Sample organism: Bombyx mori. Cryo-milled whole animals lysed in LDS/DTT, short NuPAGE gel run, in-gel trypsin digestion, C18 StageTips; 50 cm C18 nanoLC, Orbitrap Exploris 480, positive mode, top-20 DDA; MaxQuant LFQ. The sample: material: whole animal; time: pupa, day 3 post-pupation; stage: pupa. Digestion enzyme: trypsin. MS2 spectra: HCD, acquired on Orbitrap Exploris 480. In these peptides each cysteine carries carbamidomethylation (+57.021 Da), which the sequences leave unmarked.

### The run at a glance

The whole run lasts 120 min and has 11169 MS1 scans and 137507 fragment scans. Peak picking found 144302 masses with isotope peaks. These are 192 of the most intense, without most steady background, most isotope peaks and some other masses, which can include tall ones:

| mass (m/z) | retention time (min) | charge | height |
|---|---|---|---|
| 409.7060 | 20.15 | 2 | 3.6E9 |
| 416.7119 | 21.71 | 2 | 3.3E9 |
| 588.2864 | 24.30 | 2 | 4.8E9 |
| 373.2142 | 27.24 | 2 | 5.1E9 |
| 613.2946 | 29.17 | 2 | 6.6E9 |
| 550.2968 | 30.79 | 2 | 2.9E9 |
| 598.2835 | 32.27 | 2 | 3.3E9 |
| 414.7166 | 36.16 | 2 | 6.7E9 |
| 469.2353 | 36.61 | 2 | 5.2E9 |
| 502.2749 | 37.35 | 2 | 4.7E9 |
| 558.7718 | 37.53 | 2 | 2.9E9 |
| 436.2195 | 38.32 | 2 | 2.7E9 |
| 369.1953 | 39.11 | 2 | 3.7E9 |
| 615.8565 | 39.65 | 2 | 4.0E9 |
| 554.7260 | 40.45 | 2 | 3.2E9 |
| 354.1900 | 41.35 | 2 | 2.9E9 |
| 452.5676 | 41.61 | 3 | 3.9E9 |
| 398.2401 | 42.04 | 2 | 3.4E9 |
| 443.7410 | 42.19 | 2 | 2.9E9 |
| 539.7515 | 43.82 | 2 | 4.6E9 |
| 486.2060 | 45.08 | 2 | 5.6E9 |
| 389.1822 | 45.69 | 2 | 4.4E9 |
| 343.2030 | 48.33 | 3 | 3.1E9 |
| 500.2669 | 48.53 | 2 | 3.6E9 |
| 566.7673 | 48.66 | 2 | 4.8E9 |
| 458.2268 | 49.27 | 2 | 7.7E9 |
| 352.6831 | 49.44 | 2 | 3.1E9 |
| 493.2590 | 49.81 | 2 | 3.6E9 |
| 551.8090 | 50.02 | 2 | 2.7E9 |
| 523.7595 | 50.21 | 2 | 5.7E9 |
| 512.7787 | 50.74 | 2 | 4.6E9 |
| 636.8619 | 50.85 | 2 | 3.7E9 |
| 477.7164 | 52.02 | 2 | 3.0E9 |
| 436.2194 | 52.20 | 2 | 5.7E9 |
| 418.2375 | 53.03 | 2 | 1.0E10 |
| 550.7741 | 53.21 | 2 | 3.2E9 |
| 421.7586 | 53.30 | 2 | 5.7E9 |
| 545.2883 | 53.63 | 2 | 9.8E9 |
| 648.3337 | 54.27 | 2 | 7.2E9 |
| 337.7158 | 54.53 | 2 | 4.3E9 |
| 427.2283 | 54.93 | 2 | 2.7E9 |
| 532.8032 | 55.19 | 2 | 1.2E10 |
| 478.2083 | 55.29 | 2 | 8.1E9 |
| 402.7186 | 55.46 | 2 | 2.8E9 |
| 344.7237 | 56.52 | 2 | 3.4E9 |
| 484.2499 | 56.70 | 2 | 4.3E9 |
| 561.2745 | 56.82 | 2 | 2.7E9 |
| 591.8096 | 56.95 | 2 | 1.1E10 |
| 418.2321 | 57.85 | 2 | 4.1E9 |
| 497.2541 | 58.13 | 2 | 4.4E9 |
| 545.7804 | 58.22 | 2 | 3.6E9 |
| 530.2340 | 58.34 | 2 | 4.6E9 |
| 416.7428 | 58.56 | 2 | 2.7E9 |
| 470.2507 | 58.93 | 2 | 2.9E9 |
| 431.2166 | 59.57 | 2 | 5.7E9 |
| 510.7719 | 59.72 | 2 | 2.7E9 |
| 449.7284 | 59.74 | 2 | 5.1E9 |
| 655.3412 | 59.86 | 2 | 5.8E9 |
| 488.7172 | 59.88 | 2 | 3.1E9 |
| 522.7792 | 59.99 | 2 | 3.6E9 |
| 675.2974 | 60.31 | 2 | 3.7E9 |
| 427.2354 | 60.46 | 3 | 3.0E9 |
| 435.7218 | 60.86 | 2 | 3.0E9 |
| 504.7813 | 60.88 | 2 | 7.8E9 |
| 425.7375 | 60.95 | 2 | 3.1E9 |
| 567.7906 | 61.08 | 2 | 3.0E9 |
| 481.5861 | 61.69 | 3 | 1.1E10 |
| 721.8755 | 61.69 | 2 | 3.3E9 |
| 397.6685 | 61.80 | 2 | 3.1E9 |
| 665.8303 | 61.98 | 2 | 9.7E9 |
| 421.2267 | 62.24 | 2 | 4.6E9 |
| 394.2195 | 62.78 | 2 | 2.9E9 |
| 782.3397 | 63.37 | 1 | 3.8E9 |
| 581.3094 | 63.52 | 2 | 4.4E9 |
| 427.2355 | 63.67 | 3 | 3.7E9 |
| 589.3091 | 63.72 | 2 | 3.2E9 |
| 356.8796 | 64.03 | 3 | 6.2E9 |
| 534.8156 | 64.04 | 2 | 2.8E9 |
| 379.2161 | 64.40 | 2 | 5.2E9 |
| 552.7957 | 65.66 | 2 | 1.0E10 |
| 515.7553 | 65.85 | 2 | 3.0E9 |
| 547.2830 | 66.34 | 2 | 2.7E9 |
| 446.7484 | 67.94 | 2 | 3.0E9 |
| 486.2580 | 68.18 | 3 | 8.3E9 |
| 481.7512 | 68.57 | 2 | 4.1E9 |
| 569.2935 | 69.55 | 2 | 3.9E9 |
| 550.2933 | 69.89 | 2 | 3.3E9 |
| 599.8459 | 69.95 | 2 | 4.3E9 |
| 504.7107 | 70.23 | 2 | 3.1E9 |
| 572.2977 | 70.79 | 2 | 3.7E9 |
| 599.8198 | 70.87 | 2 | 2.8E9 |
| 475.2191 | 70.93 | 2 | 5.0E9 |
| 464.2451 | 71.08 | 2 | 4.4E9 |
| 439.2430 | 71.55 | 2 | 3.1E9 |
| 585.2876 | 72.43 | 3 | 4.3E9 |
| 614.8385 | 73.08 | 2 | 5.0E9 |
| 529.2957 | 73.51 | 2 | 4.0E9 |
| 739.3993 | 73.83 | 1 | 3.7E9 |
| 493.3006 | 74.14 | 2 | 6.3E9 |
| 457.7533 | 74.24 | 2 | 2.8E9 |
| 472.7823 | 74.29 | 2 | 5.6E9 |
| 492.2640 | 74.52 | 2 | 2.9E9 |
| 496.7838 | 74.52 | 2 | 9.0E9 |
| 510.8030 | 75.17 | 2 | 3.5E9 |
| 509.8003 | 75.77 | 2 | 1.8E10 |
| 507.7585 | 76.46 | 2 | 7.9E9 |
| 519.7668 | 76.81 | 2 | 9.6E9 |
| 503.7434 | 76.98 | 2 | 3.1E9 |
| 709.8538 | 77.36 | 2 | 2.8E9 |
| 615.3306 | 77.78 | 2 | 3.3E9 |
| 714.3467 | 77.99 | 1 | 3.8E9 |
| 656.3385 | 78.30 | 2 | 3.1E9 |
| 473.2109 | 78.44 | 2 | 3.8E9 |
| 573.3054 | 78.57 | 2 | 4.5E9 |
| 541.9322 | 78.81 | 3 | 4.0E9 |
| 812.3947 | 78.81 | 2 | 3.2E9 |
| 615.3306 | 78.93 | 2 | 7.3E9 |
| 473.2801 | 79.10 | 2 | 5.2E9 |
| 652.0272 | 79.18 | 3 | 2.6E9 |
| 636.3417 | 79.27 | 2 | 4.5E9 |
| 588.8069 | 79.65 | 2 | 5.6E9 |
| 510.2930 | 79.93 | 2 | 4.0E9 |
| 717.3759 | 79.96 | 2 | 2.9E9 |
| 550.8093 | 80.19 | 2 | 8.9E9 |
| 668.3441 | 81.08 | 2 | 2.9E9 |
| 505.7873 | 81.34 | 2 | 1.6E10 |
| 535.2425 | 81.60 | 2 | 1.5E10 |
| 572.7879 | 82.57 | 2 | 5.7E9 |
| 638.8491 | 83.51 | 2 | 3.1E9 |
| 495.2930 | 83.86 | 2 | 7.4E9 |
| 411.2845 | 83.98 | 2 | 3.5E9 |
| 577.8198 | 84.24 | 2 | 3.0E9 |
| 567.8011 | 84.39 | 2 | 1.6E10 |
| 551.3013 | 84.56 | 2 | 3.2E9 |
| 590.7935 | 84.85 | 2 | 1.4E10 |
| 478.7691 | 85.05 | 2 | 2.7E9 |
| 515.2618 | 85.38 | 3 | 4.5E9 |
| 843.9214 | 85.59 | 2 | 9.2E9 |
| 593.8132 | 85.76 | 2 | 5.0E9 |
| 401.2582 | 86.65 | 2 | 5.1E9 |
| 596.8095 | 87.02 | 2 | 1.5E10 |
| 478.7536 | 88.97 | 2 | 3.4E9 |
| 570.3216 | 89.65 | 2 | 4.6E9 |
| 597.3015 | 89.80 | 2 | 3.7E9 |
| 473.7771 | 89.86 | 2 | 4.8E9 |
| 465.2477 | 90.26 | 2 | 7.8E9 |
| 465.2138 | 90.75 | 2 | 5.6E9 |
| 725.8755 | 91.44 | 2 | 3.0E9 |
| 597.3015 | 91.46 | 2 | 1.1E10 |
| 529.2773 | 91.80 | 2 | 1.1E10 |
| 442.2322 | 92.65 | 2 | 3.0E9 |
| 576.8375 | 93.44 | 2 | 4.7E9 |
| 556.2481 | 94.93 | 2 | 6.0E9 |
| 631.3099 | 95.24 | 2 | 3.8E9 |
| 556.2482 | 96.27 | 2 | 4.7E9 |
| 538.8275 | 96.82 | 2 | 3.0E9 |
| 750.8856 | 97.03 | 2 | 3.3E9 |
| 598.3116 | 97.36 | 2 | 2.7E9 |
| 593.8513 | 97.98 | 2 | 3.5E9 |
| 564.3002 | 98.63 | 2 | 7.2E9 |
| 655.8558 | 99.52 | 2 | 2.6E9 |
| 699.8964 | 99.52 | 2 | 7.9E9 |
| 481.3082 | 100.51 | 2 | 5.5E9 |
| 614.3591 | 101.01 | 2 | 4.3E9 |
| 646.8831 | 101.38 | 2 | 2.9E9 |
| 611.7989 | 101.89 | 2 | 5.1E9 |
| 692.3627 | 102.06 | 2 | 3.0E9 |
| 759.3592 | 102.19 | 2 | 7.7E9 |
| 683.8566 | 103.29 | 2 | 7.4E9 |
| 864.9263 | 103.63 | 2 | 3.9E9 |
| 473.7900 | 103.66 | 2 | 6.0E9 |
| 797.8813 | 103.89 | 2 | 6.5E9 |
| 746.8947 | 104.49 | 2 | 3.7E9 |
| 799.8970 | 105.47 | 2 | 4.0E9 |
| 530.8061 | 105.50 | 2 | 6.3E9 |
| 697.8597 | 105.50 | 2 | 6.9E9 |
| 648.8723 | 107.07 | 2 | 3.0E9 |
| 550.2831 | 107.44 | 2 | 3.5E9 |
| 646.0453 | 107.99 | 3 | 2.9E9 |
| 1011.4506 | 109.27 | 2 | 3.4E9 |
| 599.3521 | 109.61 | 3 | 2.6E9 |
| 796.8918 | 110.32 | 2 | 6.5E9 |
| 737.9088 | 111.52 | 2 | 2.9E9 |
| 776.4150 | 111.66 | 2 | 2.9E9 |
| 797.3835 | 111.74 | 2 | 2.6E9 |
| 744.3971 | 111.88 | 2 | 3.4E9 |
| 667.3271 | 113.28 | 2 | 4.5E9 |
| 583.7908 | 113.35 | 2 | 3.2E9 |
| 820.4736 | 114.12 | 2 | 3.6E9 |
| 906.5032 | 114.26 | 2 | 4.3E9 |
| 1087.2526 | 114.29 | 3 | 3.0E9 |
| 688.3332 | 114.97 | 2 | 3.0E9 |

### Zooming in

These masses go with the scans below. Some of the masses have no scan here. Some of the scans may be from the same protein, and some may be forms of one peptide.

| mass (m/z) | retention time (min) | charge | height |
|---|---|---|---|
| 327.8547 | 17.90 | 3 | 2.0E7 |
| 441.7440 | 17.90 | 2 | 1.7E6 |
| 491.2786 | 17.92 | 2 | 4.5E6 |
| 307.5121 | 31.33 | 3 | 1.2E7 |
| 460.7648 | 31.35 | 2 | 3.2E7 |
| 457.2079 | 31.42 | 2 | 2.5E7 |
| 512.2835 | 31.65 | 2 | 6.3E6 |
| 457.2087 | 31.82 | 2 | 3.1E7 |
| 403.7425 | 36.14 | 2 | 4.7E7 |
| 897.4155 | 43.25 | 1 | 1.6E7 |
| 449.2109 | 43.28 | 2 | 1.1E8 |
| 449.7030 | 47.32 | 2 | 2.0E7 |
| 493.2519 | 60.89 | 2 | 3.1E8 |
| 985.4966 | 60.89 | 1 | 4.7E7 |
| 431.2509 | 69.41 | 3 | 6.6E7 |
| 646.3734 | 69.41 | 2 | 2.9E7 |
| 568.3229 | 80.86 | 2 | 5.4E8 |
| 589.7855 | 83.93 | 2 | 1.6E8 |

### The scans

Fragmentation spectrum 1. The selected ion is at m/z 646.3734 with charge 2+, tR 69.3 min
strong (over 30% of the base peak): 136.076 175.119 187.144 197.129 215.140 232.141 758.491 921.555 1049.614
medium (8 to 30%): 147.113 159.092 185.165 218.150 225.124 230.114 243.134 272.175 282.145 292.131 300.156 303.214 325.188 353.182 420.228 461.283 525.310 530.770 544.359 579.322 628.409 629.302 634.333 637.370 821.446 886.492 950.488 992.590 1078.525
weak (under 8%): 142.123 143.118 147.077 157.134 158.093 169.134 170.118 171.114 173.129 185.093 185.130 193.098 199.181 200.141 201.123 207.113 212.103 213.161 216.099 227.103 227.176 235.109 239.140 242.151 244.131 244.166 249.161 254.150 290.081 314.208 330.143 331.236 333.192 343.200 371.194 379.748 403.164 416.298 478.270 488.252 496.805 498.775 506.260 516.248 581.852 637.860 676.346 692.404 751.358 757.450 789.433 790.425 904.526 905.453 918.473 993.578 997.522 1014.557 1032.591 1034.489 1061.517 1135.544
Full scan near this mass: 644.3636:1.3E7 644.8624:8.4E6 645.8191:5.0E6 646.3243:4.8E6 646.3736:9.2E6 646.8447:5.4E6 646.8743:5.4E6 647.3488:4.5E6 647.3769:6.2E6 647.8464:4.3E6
Annotated peaks:
175.119  y1
303.214  y2
416.298  y3
544.359  y4
758.491  y6
379.748  y6^2
921.555  y7
461.283  y7^2
992.590  y8
496.805  y8^2
1049.614  y9
525.310  y9^2
581.852  y10^2
243.134  b2
300.156  b3
371.194  b4
158.093  y1-NH3
904.526  y7-NH3
1032.591  y9-NH3
225.124  b2-H2O
282.145  b3-H2O
353.182  b4-H2O
516.248  b5-H2O
215.140  a2
343.200  a4
637.370  prec-H2O^2
637.860  prec-NH3^2
143.118  IG-CO internal
171.114  IG internal
207.113  AY-CO internal
212.103  TQ-H2O internal
230.114  TQ internal
235.109  AY internal
242.151  QL internal
292.131  GAY internal
506.260  YLTQ internal
136.076  immonium Y
What it could be:
- EIGAYLTQLKR (0.99)
Protein: GB1/RHD3-type G domain-containing protein (101737960, A0A8R2ANI8)

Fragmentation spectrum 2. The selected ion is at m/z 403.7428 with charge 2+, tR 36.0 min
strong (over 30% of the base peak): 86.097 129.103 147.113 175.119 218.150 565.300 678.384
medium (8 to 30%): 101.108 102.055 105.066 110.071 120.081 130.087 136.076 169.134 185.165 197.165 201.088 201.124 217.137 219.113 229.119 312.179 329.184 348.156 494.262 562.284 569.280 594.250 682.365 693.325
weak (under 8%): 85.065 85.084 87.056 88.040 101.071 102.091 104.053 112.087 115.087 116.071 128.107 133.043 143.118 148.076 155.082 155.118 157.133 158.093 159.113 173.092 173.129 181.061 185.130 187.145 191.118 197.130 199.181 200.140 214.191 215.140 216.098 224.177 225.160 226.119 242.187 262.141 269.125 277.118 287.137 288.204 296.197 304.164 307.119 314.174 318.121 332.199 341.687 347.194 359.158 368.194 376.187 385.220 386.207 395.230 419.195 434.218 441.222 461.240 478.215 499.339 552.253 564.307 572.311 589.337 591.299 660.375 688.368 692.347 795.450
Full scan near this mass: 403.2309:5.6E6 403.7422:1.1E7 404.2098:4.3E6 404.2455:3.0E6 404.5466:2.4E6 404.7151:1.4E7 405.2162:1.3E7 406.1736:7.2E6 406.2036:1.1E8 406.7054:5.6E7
Annotated peaks:
147.113  y1
218.150  y2
347.194  y3
494.262  y4
565.300  y5
678.384  y6
242.187  b2
589.337  b5
660.375  b6
129.103  y1-H2O
130.087  y1-NH3
200.140  y2-H2O
201.124  y2-NH3
329.184  y3-H2O
224.177  b2-H2O
225.160  b2-NH3
296.197  b3-NH3
572.311  b5-NH3
101.108  a1
214.191  a2
395.230  prec-NH3^2
332.199  LAF internal
348.156  AFE internal
419.195  AFEA internal
461.240  LAFE internal
86.097  immonium L/I
102.055  immonium E
120.081  immonium F
What it could be:
- KLAFEAK (0.99)
Protein: GB1/RHD3-type G domain-containing protein (101737960, A0A8R2ANI8)
Probably co-isolated: SQAEILQEHR (3+, m/z 404.21): y1 175.119, b2 216.098, b3 287.137, y2 312.179, y3 441.222, y4 569.280, y5 682.365, y6 795.450

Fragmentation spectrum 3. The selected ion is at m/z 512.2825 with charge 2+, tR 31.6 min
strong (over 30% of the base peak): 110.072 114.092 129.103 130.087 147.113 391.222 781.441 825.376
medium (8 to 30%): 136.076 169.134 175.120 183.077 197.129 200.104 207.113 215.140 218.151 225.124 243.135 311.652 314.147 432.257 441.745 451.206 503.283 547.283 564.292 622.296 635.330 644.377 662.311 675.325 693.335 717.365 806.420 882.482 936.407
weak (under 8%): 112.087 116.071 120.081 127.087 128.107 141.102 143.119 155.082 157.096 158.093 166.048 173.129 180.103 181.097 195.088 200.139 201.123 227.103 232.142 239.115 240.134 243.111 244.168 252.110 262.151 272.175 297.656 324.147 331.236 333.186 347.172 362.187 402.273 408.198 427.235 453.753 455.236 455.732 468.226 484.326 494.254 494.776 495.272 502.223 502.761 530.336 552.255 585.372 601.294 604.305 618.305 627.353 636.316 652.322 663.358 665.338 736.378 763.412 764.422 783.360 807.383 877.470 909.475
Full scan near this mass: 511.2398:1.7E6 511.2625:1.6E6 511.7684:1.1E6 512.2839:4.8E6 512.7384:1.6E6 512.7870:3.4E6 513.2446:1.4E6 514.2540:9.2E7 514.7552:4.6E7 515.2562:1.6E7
Annotated peaks:
147.113  y1
218.151  y2
331.236  y3
402.273  y4
530.336  y5
644.377  y6
781.441  y7
391.222  y7^2
882.482  y8
441.745  y8^2
243.135  b2
622.296  b5
311.652  b5^2
693.335  b6
347.172  b6^2
806.420  b7
129.103  y1-H2O
130.087  y1-NH3
200.139  y2-H2O
201.123  y2-NH3
627.353  y6-NH3
225.124  b2-H2O
362.187  b3-H2O
675.325  b6-H2O
114.092  a1
215.140  a2
665.338  a6
503.283  prec-H2O^2
200.104  QA internal
239.115  TH internal
243.111  NQ internal
252.110  HN internal
314.147  NQA internal
427.235  NQAL internal
451.206  HNQA internal
110.072  immonium H
What it could be:
- [Acetyl]-VTHNQALAK (0.80)
Protein: GB1/RHD3-type G domain-containing protein (101737960, A0A8R2ANI8), if the peptide is right

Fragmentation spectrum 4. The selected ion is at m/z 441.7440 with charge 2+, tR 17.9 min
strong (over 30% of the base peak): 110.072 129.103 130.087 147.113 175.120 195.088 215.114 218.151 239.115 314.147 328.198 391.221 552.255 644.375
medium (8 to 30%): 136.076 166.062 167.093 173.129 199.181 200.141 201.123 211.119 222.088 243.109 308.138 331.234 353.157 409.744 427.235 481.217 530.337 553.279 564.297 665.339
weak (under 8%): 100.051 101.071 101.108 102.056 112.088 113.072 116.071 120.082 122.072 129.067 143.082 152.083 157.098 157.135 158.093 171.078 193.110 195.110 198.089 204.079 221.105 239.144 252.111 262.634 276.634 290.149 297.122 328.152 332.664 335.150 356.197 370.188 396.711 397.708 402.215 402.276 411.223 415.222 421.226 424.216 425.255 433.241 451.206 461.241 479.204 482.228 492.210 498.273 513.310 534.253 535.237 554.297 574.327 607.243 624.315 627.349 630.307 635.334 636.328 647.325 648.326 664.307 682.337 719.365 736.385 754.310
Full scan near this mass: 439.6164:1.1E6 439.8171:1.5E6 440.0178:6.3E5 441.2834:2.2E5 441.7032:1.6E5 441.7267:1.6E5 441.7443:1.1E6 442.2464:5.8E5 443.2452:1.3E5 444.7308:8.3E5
Annotated peaks:
147.113  y1
218.151  y2
331.234  y3
402.276  y4
530.337  y5
644.375  y6
391.221  y7^2
239.115  b2
353.157  b3
481.217  b4
552.255  b5
276.634  b5^2
665.339  b6
129.103  y1-H2O
130.087  y1-NH3
200.141  y2-H2O
201.123  y2-NH3
513.310  y5-NH3
627.349  y6-NH3
221.105  b2-H2O
335.150  b3-H2O
647.325  b6-H2O
211.119  a2
215.114  NQ-CO internal
243.109  NQ internal
252.111  HN internal
314.147  NQA internal
451.206  HNQA internal
101.071  immonium Q
101.108  immonium K
110.072  immonium H
What it could be:
- THNQALAK (0.99)
Protein: GB1/RHD3-type G domain-containing protein (101737960, A0A8R2ANI8)

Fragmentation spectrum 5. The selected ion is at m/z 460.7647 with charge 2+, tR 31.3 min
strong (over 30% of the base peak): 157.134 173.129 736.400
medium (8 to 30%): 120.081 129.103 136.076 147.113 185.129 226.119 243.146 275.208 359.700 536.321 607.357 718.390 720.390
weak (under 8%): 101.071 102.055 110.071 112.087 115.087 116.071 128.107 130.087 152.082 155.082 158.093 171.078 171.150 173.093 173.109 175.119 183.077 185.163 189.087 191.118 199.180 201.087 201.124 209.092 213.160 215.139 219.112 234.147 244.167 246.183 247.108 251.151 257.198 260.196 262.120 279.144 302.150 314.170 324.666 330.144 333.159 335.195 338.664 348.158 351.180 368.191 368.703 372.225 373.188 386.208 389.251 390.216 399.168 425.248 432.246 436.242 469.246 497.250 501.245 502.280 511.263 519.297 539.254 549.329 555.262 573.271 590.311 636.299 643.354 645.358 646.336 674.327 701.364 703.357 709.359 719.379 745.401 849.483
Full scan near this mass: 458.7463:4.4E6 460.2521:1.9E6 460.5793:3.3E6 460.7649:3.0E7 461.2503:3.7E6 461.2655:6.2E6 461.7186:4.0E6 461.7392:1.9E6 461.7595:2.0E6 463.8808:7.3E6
Annotated peaks:
147.113  y1
275.208  y2
389.251  y3
536.321  y4
607.357  y5
736.400  y6
368.703  y6^2
849.483  y7
425.248  y7^2
185.129  b2
314.170  b3
129.103  y1-H2O
130.087  y1-NH3
257.198  y2-H2O
372.225  y3-NH3
519.297  y4-NH3
718.390  y6-H2O
719.379  y6-NH3
359.700  y6-H2O^2
157.134  a2
173.093  EA-CO internal
183.077  EA-H2O internal
191.118  AF-CO internal
201.087  EA internal
219.112  AF internal
243.146  NK internal
262.120  FN internal
330.144  EAF-H2O internal
333.159  AFN internal
348.158  EAF internal
390.216  FNK internal
102.055  immonium E
120.081  immonium F
What it could be:
- AIEAFNKK (0.99)
Protein: GB1/RHD3-type G domain-containing protein (101737960, A0A8R2ANI8)
Probably co-isolated: TVGNLTTSK (2+, m/z 460.76): b2 201.124, y2 234.147, y3 335.195, y4 436.242, y5 549.329, y7 720.390

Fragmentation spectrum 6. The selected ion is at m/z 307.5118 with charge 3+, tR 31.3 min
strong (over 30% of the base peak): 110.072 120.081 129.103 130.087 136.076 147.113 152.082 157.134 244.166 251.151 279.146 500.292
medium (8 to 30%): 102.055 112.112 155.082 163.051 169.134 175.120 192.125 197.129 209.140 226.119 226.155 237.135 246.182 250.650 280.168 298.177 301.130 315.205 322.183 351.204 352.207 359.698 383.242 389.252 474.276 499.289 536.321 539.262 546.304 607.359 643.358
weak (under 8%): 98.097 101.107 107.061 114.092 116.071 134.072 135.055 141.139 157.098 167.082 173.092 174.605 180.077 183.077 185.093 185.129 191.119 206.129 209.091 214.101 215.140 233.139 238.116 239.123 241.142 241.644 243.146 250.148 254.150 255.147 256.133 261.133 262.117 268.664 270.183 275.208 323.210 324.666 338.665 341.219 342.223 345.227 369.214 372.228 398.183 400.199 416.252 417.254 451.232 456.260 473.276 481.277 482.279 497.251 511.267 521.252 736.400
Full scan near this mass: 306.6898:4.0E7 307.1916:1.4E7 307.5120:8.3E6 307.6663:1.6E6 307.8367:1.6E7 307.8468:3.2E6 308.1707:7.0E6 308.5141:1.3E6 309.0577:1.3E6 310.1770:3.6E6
Same neutral mass as scan 5, at another charge and at about the same time. Recurring here: scan 5's b2, y1, y2, y3, y4, y5 and y6.
Annotated peaks:
147.113  y1
275.208  y2
389.252  y3
536.321  y4
268.664  y4^2
607.359  y5
736.400  y6
185.129  b2
129.103  y1-H2O
130.087  y1-NH3
372.228  y3-NH3
359.698  y6-H2O^2
157.134  a2
101.107  immonium K
102.055  immonium E
120.081  immonium F
What it could be:
- AIEAFNKK (0.99)
Protein: GB1/RHD3-type G domain-containing protein (101737960, A0A8R2ANI8)

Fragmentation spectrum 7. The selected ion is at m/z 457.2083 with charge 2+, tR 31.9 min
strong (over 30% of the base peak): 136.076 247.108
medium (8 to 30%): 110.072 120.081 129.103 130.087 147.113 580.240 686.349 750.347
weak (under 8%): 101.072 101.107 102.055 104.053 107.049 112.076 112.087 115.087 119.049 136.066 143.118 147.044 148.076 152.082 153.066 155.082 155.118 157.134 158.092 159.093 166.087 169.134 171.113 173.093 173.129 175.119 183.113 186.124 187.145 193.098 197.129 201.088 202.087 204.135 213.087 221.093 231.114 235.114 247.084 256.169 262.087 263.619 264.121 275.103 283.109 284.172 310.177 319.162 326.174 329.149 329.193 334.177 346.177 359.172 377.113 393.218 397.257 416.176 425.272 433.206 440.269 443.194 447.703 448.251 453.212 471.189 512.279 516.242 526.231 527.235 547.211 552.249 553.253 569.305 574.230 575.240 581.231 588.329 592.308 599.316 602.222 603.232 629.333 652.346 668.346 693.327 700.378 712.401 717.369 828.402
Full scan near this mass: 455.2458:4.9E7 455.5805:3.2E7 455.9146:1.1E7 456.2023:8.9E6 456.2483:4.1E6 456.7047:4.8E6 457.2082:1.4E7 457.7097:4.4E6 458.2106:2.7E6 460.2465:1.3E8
Annotated peaks:
147.113  y1
204.135  y2
319.162  y3
433.206  y4
580.240  y5
693.327  y6
750.347  y7
221.093  b2
334.177  b3
129.103  y1-H2O
130.087  y1-NH3
186.124  y2-H2O
416.176  y4-NH3
516.242  y5-CH4SO
686.349  y7-CH4SO
193.098  a2
377.113  M[Oxidation]ND internal
101.107  immonium K
104.053  immonium M
136.076  immonium Y
What it could be:
- YGLM[Oxidation]NDGK (0.99)
Protein: GB1/RHD3-type G domain-containing protein (101737960, A0A8R2ANI8)

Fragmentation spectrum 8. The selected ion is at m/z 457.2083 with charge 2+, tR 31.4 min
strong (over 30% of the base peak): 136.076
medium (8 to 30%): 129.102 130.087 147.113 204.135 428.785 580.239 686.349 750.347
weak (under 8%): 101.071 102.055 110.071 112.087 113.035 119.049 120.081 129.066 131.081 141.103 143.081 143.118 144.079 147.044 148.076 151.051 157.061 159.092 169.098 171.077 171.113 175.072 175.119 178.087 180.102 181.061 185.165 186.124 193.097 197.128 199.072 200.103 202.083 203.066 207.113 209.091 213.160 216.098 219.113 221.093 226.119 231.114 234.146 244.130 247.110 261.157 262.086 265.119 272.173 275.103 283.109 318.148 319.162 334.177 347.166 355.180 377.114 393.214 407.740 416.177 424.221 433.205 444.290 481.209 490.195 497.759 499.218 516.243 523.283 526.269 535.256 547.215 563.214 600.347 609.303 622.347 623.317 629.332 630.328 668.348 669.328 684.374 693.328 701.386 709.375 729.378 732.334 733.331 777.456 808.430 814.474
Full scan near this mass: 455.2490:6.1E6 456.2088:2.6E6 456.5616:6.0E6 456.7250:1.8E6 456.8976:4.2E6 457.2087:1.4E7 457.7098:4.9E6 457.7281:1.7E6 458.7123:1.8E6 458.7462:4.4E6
The same precursor as scan 7. Shared peaks include that scan's b3, y1, y2, y3, y4, y5, y6 and y7.
Annotated peaks:
147.113  y1
204.135  y2
319.162  y3
433.205  y4
580.239  y5
693.328  y6
347.166  y6^2
750.347  y7
221.093  b2
334.177  b3
481.209  b4
129.102  y1-H2O
130.087  y1-NH3
186.124  y2-H2O
416.177  y4-NH3
516.243  y5-CH4SO
563.214  y5-NH3
686.349  y7-CH4SO
732.334  y7-H2O
193.097  a2
143.118  GL-CO internal
171.113  GL internal
262.086  M[Oxidation]N internal
318.148  GLM[Oxidation] internal
377.114  M[Oxidation]ND internal
490.195  LM[Oxidation]ND internal
136.076  immonium Y
What it could be:
- YGLM[Oxidation]NDGK (0.99)
Protein: GB1/RHD3-type G domain-containing protein (101737960, A0A8R2ANI8)

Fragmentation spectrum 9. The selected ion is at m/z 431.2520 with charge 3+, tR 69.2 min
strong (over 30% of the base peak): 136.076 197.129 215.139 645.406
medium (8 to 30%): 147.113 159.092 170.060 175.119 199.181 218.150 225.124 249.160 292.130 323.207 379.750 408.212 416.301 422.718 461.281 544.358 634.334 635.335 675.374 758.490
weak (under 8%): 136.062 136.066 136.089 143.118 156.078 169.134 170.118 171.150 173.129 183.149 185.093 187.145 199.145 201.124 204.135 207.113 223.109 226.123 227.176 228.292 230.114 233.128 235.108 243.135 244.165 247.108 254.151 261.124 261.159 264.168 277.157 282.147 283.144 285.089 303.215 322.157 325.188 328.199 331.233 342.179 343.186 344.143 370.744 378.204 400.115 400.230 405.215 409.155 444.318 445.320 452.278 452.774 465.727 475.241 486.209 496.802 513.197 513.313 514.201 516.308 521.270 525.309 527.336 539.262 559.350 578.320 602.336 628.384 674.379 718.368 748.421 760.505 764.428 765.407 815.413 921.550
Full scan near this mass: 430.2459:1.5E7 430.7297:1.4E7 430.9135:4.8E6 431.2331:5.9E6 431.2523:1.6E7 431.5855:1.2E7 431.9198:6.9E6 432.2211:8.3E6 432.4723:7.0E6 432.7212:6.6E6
Same neutral mass as scan 1, in a different charge state and at about the same time. The peaks in common include scan 1's y3, y4, y6, y6^2, y7, y7^2, y8^2 and y9^2.
Annotated peaks:
175.119  y1
303.215  y2
416.301  y3
544.358  y4
645.406  y5
323.207  y5^2
758.490  y6
379.750  y6^2
921.550  y7
461.281  y7^2
496.802  y8^2
525.309  y9^2
243.135  b2
527.336  y4-NH3
264.168  y4-NH3^2
628.384  y5-NH3
370.744  y6-H2O^2
452.278  y7-H2O^2
516.308  y9-H2O^2
225.124  b2-H2O
282.147  b3-H2O
215.139  a2
207.113  AY-CO internal
230.114  TQ internal
235.108  AY internal
249.160  YL-CO internal
277.157  YL internal
292.130  GAY internal
378.204  YLT internal
405.215  IGAY internal
136.076  immonium Y
What it could be:
- EIGAYLTQLKR (0.99)
Protein: GB1/RHD3-type G domain-containing protein (101737960, A0A8R2ANI8)

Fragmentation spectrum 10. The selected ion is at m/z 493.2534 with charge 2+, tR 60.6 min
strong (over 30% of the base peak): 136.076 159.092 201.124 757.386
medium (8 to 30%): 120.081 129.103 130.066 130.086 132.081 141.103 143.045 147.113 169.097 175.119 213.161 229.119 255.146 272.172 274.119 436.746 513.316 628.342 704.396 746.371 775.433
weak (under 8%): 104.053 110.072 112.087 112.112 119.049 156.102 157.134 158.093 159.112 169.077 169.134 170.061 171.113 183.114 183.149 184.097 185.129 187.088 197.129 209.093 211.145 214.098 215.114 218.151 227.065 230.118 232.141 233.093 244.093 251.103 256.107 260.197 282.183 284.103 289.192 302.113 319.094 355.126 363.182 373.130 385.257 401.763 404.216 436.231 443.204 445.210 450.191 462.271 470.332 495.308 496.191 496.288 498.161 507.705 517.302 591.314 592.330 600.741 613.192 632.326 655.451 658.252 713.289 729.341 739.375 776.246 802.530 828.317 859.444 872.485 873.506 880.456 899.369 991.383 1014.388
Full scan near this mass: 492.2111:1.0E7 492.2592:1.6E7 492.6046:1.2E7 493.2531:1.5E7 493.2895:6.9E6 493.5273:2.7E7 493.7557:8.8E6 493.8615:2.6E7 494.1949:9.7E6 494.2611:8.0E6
Annotated peaks:
175.119  y1
272.172  y2
385.257  y3
513.316  y4
628.342  y5
757.386  y6
229.119  b2
158.093  y1-NH3
255.146  y2-NH3
495.308  y4-H2O
496.288  y4-NH3
739.375  y6-H2O
201.124  a2
112.087  immonium R-NH3
What it could be:
- DLEDQLPR (0.99)
Protein: GB1/RHD3-type G domain-containing protein (101737960, A0A8R2ANI8)

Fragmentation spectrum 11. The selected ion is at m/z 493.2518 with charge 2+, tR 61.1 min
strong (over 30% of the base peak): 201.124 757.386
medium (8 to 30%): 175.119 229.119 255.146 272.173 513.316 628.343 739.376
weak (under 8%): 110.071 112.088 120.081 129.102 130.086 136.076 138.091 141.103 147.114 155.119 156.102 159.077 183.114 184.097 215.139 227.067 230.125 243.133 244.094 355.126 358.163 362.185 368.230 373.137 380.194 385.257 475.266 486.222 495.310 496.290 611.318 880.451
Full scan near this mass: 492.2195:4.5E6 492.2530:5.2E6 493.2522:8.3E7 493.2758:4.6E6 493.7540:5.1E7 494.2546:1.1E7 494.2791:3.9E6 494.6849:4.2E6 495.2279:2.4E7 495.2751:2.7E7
Same precursor as scan 10 and at about the same time. The peaks in common include scan 10's b2, y1, y2, y3, y4, y5 and y6.
Annotated peaks:
175.119  y1
272.173  y2
385.257  y3
513.316  y4
628.343  y5
757.386  y6
229.119  b2
358.163  b3
255.146  y2-NH3
368.230  y3-NH3
496.290  y4-NH3
611.318  y5-NH3
739.376  y6-H2O
201.124  a2
215.139  LE-CO internal
243.133  LE internal
244.094  DQ internal
355.126  EDQ-H2O internal
373.137  EDQ internal
486.222  LEDQ internal
112.088  immonium R-NH3
What it could be:
- DLEDQLPR (0.99)
Protein: GB1/RHD3-type G domain-containing protein (101737960, A0A8R2ANI8)

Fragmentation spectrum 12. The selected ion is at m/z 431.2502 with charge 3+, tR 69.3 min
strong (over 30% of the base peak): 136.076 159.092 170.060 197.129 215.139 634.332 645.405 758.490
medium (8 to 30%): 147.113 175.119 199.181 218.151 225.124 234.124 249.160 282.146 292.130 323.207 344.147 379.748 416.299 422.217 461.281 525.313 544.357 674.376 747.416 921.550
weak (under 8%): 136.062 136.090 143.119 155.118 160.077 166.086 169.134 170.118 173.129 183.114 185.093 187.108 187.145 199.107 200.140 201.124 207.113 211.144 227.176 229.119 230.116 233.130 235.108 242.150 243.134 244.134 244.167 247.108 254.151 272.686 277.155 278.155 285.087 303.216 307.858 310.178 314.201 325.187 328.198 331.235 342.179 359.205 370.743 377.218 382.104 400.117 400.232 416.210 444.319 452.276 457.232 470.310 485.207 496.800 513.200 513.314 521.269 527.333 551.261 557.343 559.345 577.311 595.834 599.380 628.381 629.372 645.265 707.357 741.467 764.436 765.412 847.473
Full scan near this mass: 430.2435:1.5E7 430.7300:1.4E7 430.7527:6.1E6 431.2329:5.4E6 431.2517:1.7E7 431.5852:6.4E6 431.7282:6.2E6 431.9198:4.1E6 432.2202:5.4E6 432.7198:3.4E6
The same neutral mass as scan 1, in a different charge state and at about the same time. Shared peaks include scan 1's y3, y4, y6, y6^2, y7, y7^2, y8^2 and y9^2.
Annotated peaks:
175.119  y1
303.216  y2
416.299  y3
544.357  y4
272.686  y4^2
645.405  y5
323.207  y5^2
758.490  y6
379.748  y6^2
921.550  y7
461.281  y7^2
496.800  y8^2
525.313  y9^2
243.134  b2
200.140  y3-NH3^2
527.333  y4-NH3
628.381  y5-NH3
314.201  y5-H2O^2
741.467  y6-NH3
370.743  y6-H2O^2
452.276  y7-H2O^2
225.124  b2-H2O
282.146  b3-H2O
215.139  a2
207.113  AY-CO internal
230.116  TQ internal
235.108  AY internal
242.150  QL internal
249.160  YL-CO internal
277.155  YL internal
292.130  GAY internal
136.076  immonium Y
What it could be:
- EIGAYLTQLKR (0.99)
Protein: GB1/RHD3-type G domain-containing protein (101737960, A0A8R2ANI8)
Probably co-isolated: WDDLLAK (2+, m/z 430.73): y1 147.113, y2 218.151, y3 331.235, y4 444.319, y5 559.345, y6 674.376

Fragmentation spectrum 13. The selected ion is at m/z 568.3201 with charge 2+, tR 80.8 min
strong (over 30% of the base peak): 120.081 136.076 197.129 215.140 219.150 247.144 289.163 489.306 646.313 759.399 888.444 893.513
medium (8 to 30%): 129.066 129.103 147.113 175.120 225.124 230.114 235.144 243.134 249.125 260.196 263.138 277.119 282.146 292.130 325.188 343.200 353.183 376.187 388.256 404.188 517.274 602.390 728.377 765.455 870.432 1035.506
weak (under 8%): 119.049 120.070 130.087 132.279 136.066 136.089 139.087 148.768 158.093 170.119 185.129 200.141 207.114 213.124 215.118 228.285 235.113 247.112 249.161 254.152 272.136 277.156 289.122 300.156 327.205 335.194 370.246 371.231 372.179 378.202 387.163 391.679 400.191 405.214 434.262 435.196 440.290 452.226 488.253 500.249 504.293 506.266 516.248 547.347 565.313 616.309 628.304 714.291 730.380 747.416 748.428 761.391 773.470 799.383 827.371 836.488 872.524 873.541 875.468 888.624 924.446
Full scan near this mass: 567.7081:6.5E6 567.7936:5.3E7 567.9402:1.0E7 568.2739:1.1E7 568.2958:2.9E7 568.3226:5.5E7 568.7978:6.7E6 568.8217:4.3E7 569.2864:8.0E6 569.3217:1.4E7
Against scan 12, this peptide measures about 156.10 Da lighter. Shared peaks include scan 12's b2. Moved by the same mass: that scan's y2 to 147.113 (y1 here), y3 to 260.196 (y2 here), y4 to 388.256 (y3 here), y5 to 489.306 (y4 here), y6 to 602.390 (y5 here).
Annotated peaks:
147.113  y1
260.196  y2
388.256  y3
489.306  y4
602.390  y5
765.455  y6
836.488  y7
893.513  y8
243.134  b2
300.156  b3
129.103  y1-H2O
130.087  y1-NH3
370.246  y3-H2O
371.231  y3-NH3
748.428  y6-NH3
225.124  b2-H2O
282.146  b3-H2O
353.183  b4-H2O
516.248  b5-H2O
730.380  b7-H2O
215.140  a2
292.130  GAY internal
325.188  LTQ-H2O internal
343.200  LTQ internal
378.202  YLT internal
405.214  IGAY internal
506.266  YLTQ internal
136.076  immonium Y
What it could be:
- EIGAYLTQLK (0.99)
Protein: GB1/RHD3-type G domain-containing protein (101737960, A0A8R2ANI8)
Probably co-isolated: VFEIEIDGGR (2+, m/z 567.79): y1 175.120, b2 247.144, y3 289.163, b3 376.187, y4 404.188, y5 517.274, y6 646.313, y7 759.399, y8 888.444, y9 1035.506

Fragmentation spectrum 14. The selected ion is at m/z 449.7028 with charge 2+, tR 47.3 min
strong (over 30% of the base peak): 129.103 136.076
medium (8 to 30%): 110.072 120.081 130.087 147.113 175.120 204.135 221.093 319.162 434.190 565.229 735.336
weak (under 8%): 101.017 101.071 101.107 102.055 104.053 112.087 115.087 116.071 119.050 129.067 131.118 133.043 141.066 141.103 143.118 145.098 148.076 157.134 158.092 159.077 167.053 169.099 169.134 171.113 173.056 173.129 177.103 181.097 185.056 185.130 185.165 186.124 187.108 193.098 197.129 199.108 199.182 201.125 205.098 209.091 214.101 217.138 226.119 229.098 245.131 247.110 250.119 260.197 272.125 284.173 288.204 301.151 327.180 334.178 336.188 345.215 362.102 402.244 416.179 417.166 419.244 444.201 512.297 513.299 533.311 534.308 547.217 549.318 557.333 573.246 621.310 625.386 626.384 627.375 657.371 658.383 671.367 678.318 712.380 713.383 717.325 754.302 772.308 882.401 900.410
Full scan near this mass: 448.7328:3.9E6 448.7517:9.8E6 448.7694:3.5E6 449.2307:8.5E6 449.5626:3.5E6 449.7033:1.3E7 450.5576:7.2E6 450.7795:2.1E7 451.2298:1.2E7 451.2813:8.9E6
Against scan 7, the neutral mass is about 15.01 Da lighter. Shared peaks include scan 7's b2, b3, y1, y2 and y3. Shifted by that mass: scan 7's y5 to 565.229, y6 to 678.318, y7 to 735.336.
Annotated peaks:
147.113  y1
204.135  y2
319.162  y3
434.190  y4
565.229  y5
678.318  y6
735.336  y7
221.093  b2
334.178  b3
129.103  y1-H2O
130.087  y1-NH3
186.124  y2-H2O
187.108  y2-NH3
301.151  y3-H2O
416.179  y4-H2O
417.166  y4-NH3
547.217  y5-H2O
717.325  y7-H2O
193.098  a2
143.118  GL-CO internal
171.113  GL internal
173.056  DG internal
217.138  LM-CO internal
245.131  LM internal
362.102  MN[Deamidated]D internal
101.107  immonium K
104.053  immonium M
136.076  immonium Y
What it could be:
- YGLMN[Deamidated]DGK (0.99)
Protein: GB1/RHD3-type G domain-containing protein (101737960, A0A8R2ANI8)

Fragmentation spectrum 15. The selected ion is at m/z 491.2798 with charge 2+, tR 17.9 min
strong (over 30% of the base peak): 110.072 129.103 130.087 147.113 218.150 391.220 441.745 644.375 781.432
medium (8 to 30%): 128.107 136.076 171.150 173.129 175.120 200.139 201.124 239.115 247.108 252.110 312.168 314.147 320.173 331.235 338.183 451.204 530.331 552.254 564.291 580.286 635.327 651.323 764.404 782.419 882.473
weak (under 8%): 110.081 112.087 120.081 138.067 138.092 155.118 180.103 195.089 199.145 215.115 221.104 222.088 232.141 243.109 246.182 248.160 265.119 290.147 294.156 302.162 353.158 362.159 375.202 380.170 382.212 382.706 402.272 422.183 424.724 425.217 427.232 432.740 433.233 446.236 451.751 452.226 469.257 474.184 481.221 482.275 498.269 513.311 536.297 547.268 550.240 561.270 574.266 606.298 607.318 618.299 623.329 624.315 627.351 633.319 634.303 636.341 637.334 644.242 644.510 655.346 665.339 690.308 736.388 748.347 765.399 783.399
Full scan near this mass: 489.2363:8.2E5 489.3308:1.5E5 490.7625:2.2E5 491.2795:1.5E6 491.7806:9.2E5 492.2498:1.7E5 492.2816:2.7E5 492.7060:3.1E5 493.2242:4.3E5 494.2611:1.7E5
Against scan 4, this peptide measures about 99.07 Da heavier. The two peak together, so the shorter may have broken off the longer in the ion source. Recurring here: that scan's y1, y2, y3, y4, y5, y6 and y7^2. Shifted by that mass: that scan's b2 to 338.183 (b3 here), b3 to 452.226 (b4 here), b4 to 580.286 (b5 here), b5 to 651.323 (b6 here), b6 to 764.404 (b7 here).
Annotated peaks:
147.113  y1
218.150  y2
331.235  y3
402.272  y4
530.331  y5
644.375  y6
781.432  y7
391.220  y7^2
882.473  y8
441.745  y8^2
201.124  b2
338.183  b3
452.226  b4
580.286  b5
651.323  b6
764.404  b7
382.706  b7^2
129.103  y1-H2O
130.087  y1-NH3
200.139  y2-H2O
627.351  y6-NH3
432.740  y8-H2O^2
433.233  y8-NH3^2
320.173  b3-H2O
173.129  a2
623.329  a6
482.275  prec-H2O^2
215.115  NQ-CO internal
221.104  TH-H2O internal
239.115  TH internal
243.109  NQ internal
252.110  HN internal
314.147  NQA internal
353.158  THN internal
380.170  HNQ internal
427.232  NQAL internal
451.204  HNQA internal
110.072  immonium H
What it could be:
- VTHNQALAK (0.99)
Protein: GB1/RHD3-type G domain-containing protein (101737960, A0A8R2ANI8)

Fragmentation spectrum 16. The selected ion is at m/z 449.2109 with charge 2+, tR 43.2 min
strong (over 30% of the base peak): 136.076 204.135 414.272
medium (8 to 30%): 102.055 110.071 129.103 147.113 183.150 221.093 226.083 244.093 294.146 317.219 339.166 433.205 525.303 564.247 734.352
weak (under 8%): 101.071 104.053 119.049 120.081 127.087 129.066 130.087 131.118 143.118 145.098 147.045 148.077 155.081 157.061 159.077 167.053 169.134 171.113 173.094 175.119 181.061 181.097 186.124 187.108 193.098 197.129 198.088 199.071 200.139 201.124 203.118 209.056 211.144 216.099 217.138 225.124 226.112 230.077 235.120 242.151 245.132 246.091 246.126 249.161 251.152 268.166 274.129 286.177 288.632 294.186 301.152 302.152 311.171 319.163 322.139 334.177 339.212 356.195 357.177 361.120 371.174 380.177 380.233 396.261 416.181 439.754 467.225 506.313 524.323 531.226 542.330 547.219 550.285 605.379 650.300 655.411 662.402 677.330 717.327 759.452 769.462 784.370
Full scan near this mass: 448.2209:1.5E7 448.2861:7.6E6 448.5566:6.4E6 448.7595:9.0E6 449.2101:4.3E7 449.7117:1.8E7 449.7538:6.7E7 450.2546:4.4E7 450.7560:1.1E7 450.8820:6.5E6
Compared with scan 14, this peptide measures about 0.98 Da lighter. The peaks in common include that scan's b2, b3, y1, y2 and y3. Shifted by that mass: that scan's y4 to 433.205, y5 to 564.247, y6 to 677.330, y7 to 734.352.
Annotated peaks:
147.113  y1
204.135  y2
319.163  y3
433.205  y4
564.247  y5
677.330  y6
339.166  y6^2
734.352  y7
221.093  b2
334.177  b3
129.103  y1-H2O
130.087  y1-NH3
186.124  y2-H2O
187.108  y2-NH3
301.152  y3-H2O
416.181  y4-NH3
547.219  y5-NH3
717.327  y7-NH3
193.098  a2
143.118  GL-CO internal
171.113  GL internal
217.138  LM-CO internal
230.077  ND internal
245.132  LM internal
246.091  MN internal
302.152  GLM internal
361.120  MND internal
104.053  immonium M
136.076  immonium Y
What it could be:
- YGLMNDGK (0.99)
Protein: GB1/RHD3-type G domain-containing protein (101737960, A0A8R2ANI8)
Probably co-isolated: HPGVFIAR (2+, m/z 448.76): y1 175.119, b2 235.120, y4 506.313, y5 605.379, y6 662.402, y7 759.452

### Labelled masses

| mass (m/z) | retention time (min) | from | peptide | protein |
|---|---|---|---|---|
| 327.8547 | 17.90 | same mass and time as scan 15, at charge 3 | VTHNQALAK | GB1/RHD3-type G domain-containing protein (A0A8R2ANI8) |
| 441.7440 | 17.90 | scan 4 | THNQALAK | GB1/RHD3-type G domain-containing protein (A0A8R2ANI8) |
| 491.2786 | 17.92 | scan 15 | VTHNQALAK | GB1/RHD3-type G domain-containing protein (A0A8R2ANI8) |
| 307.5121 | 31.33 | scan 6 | AIEAFNKK | GB1/RHD3-type G domain-containing protein (A0A8R2ANI8) |
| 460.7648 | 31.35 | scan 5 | AIEAFNKK | GB1/RHD3-type G domain-containing protein (A0A8R2ANI8) |
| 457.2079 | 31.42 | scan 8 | YGLM[Oxidation]NDGK | GB1/RHD3-type G domain-containing protein (A0A8R2ANI8) |
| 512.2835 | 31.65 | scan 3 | [Acetyl]-VTHNQALAK (uncertain) | GB1/RHD3-type G domain-containing protein (A0A8R2ANI8), if the peptide is right |
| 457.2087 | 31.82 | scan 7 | YGLM[Oxidation]NDGK | GB1/RHD3-type G domain-containing protein (A0A8R2ANI8) |
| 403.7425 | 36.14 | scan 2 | KLAFEAK | GB1/RHD3-type G domain-containing protein (A0A8R2ANI8) |
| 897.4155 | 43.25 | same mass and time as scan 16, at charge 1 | YGLMNDGK | GB1/RHD3-type G domain-containing protein (A0A8R2ANI8) |
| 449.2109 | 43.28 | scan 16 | YGLMNDGK | GB1/RHD3-type G domain-containing protein (A0A8R2ANI8) |
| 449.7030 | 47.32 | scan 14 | YGLMN[Deamidated]DGK | GB1/RHD3-type G domain-containing protein (A0A8R2ANI8) |
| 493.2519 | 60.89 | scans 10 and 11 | DLEDQLPR | GB1/RHD3-type G domain-containing protein (A0A8R2ANI8) |
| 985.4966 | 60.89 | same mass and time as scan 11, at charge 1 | DLEDQLPR | GB1/RHD3-type G domain-containing protein (A0A8R2ANI8) |
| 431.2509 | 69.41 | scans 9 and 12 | EIGAYLTQLKR | GB1/RHD3-type G domain-containing protein (A0A8R2ANI8) |
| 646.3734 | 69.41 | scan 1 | EIGAYLTQLKR | GB1/RHD3-type G domain-containing protein (A0A8R2ANI8) |
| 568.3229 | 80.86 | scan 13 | EIGAYLTQLK | GB1/RHD3-type G domain-containing protein (A0A8R2ANI8) |
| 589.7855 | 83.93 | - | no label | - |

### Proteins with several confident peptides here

- Scans 1, 2, 4, 5, 6, 7, 8, 9, 10, 11, 12, 13, 14, 15 and 16: 8 peptides of GB1/RHD3-type G domain-containing protein (101737960, A0A8R2ANI8). These scans cover residues 365-381, 389-415 and 418-424 of its 745 residues. Scan 3 may belong here too.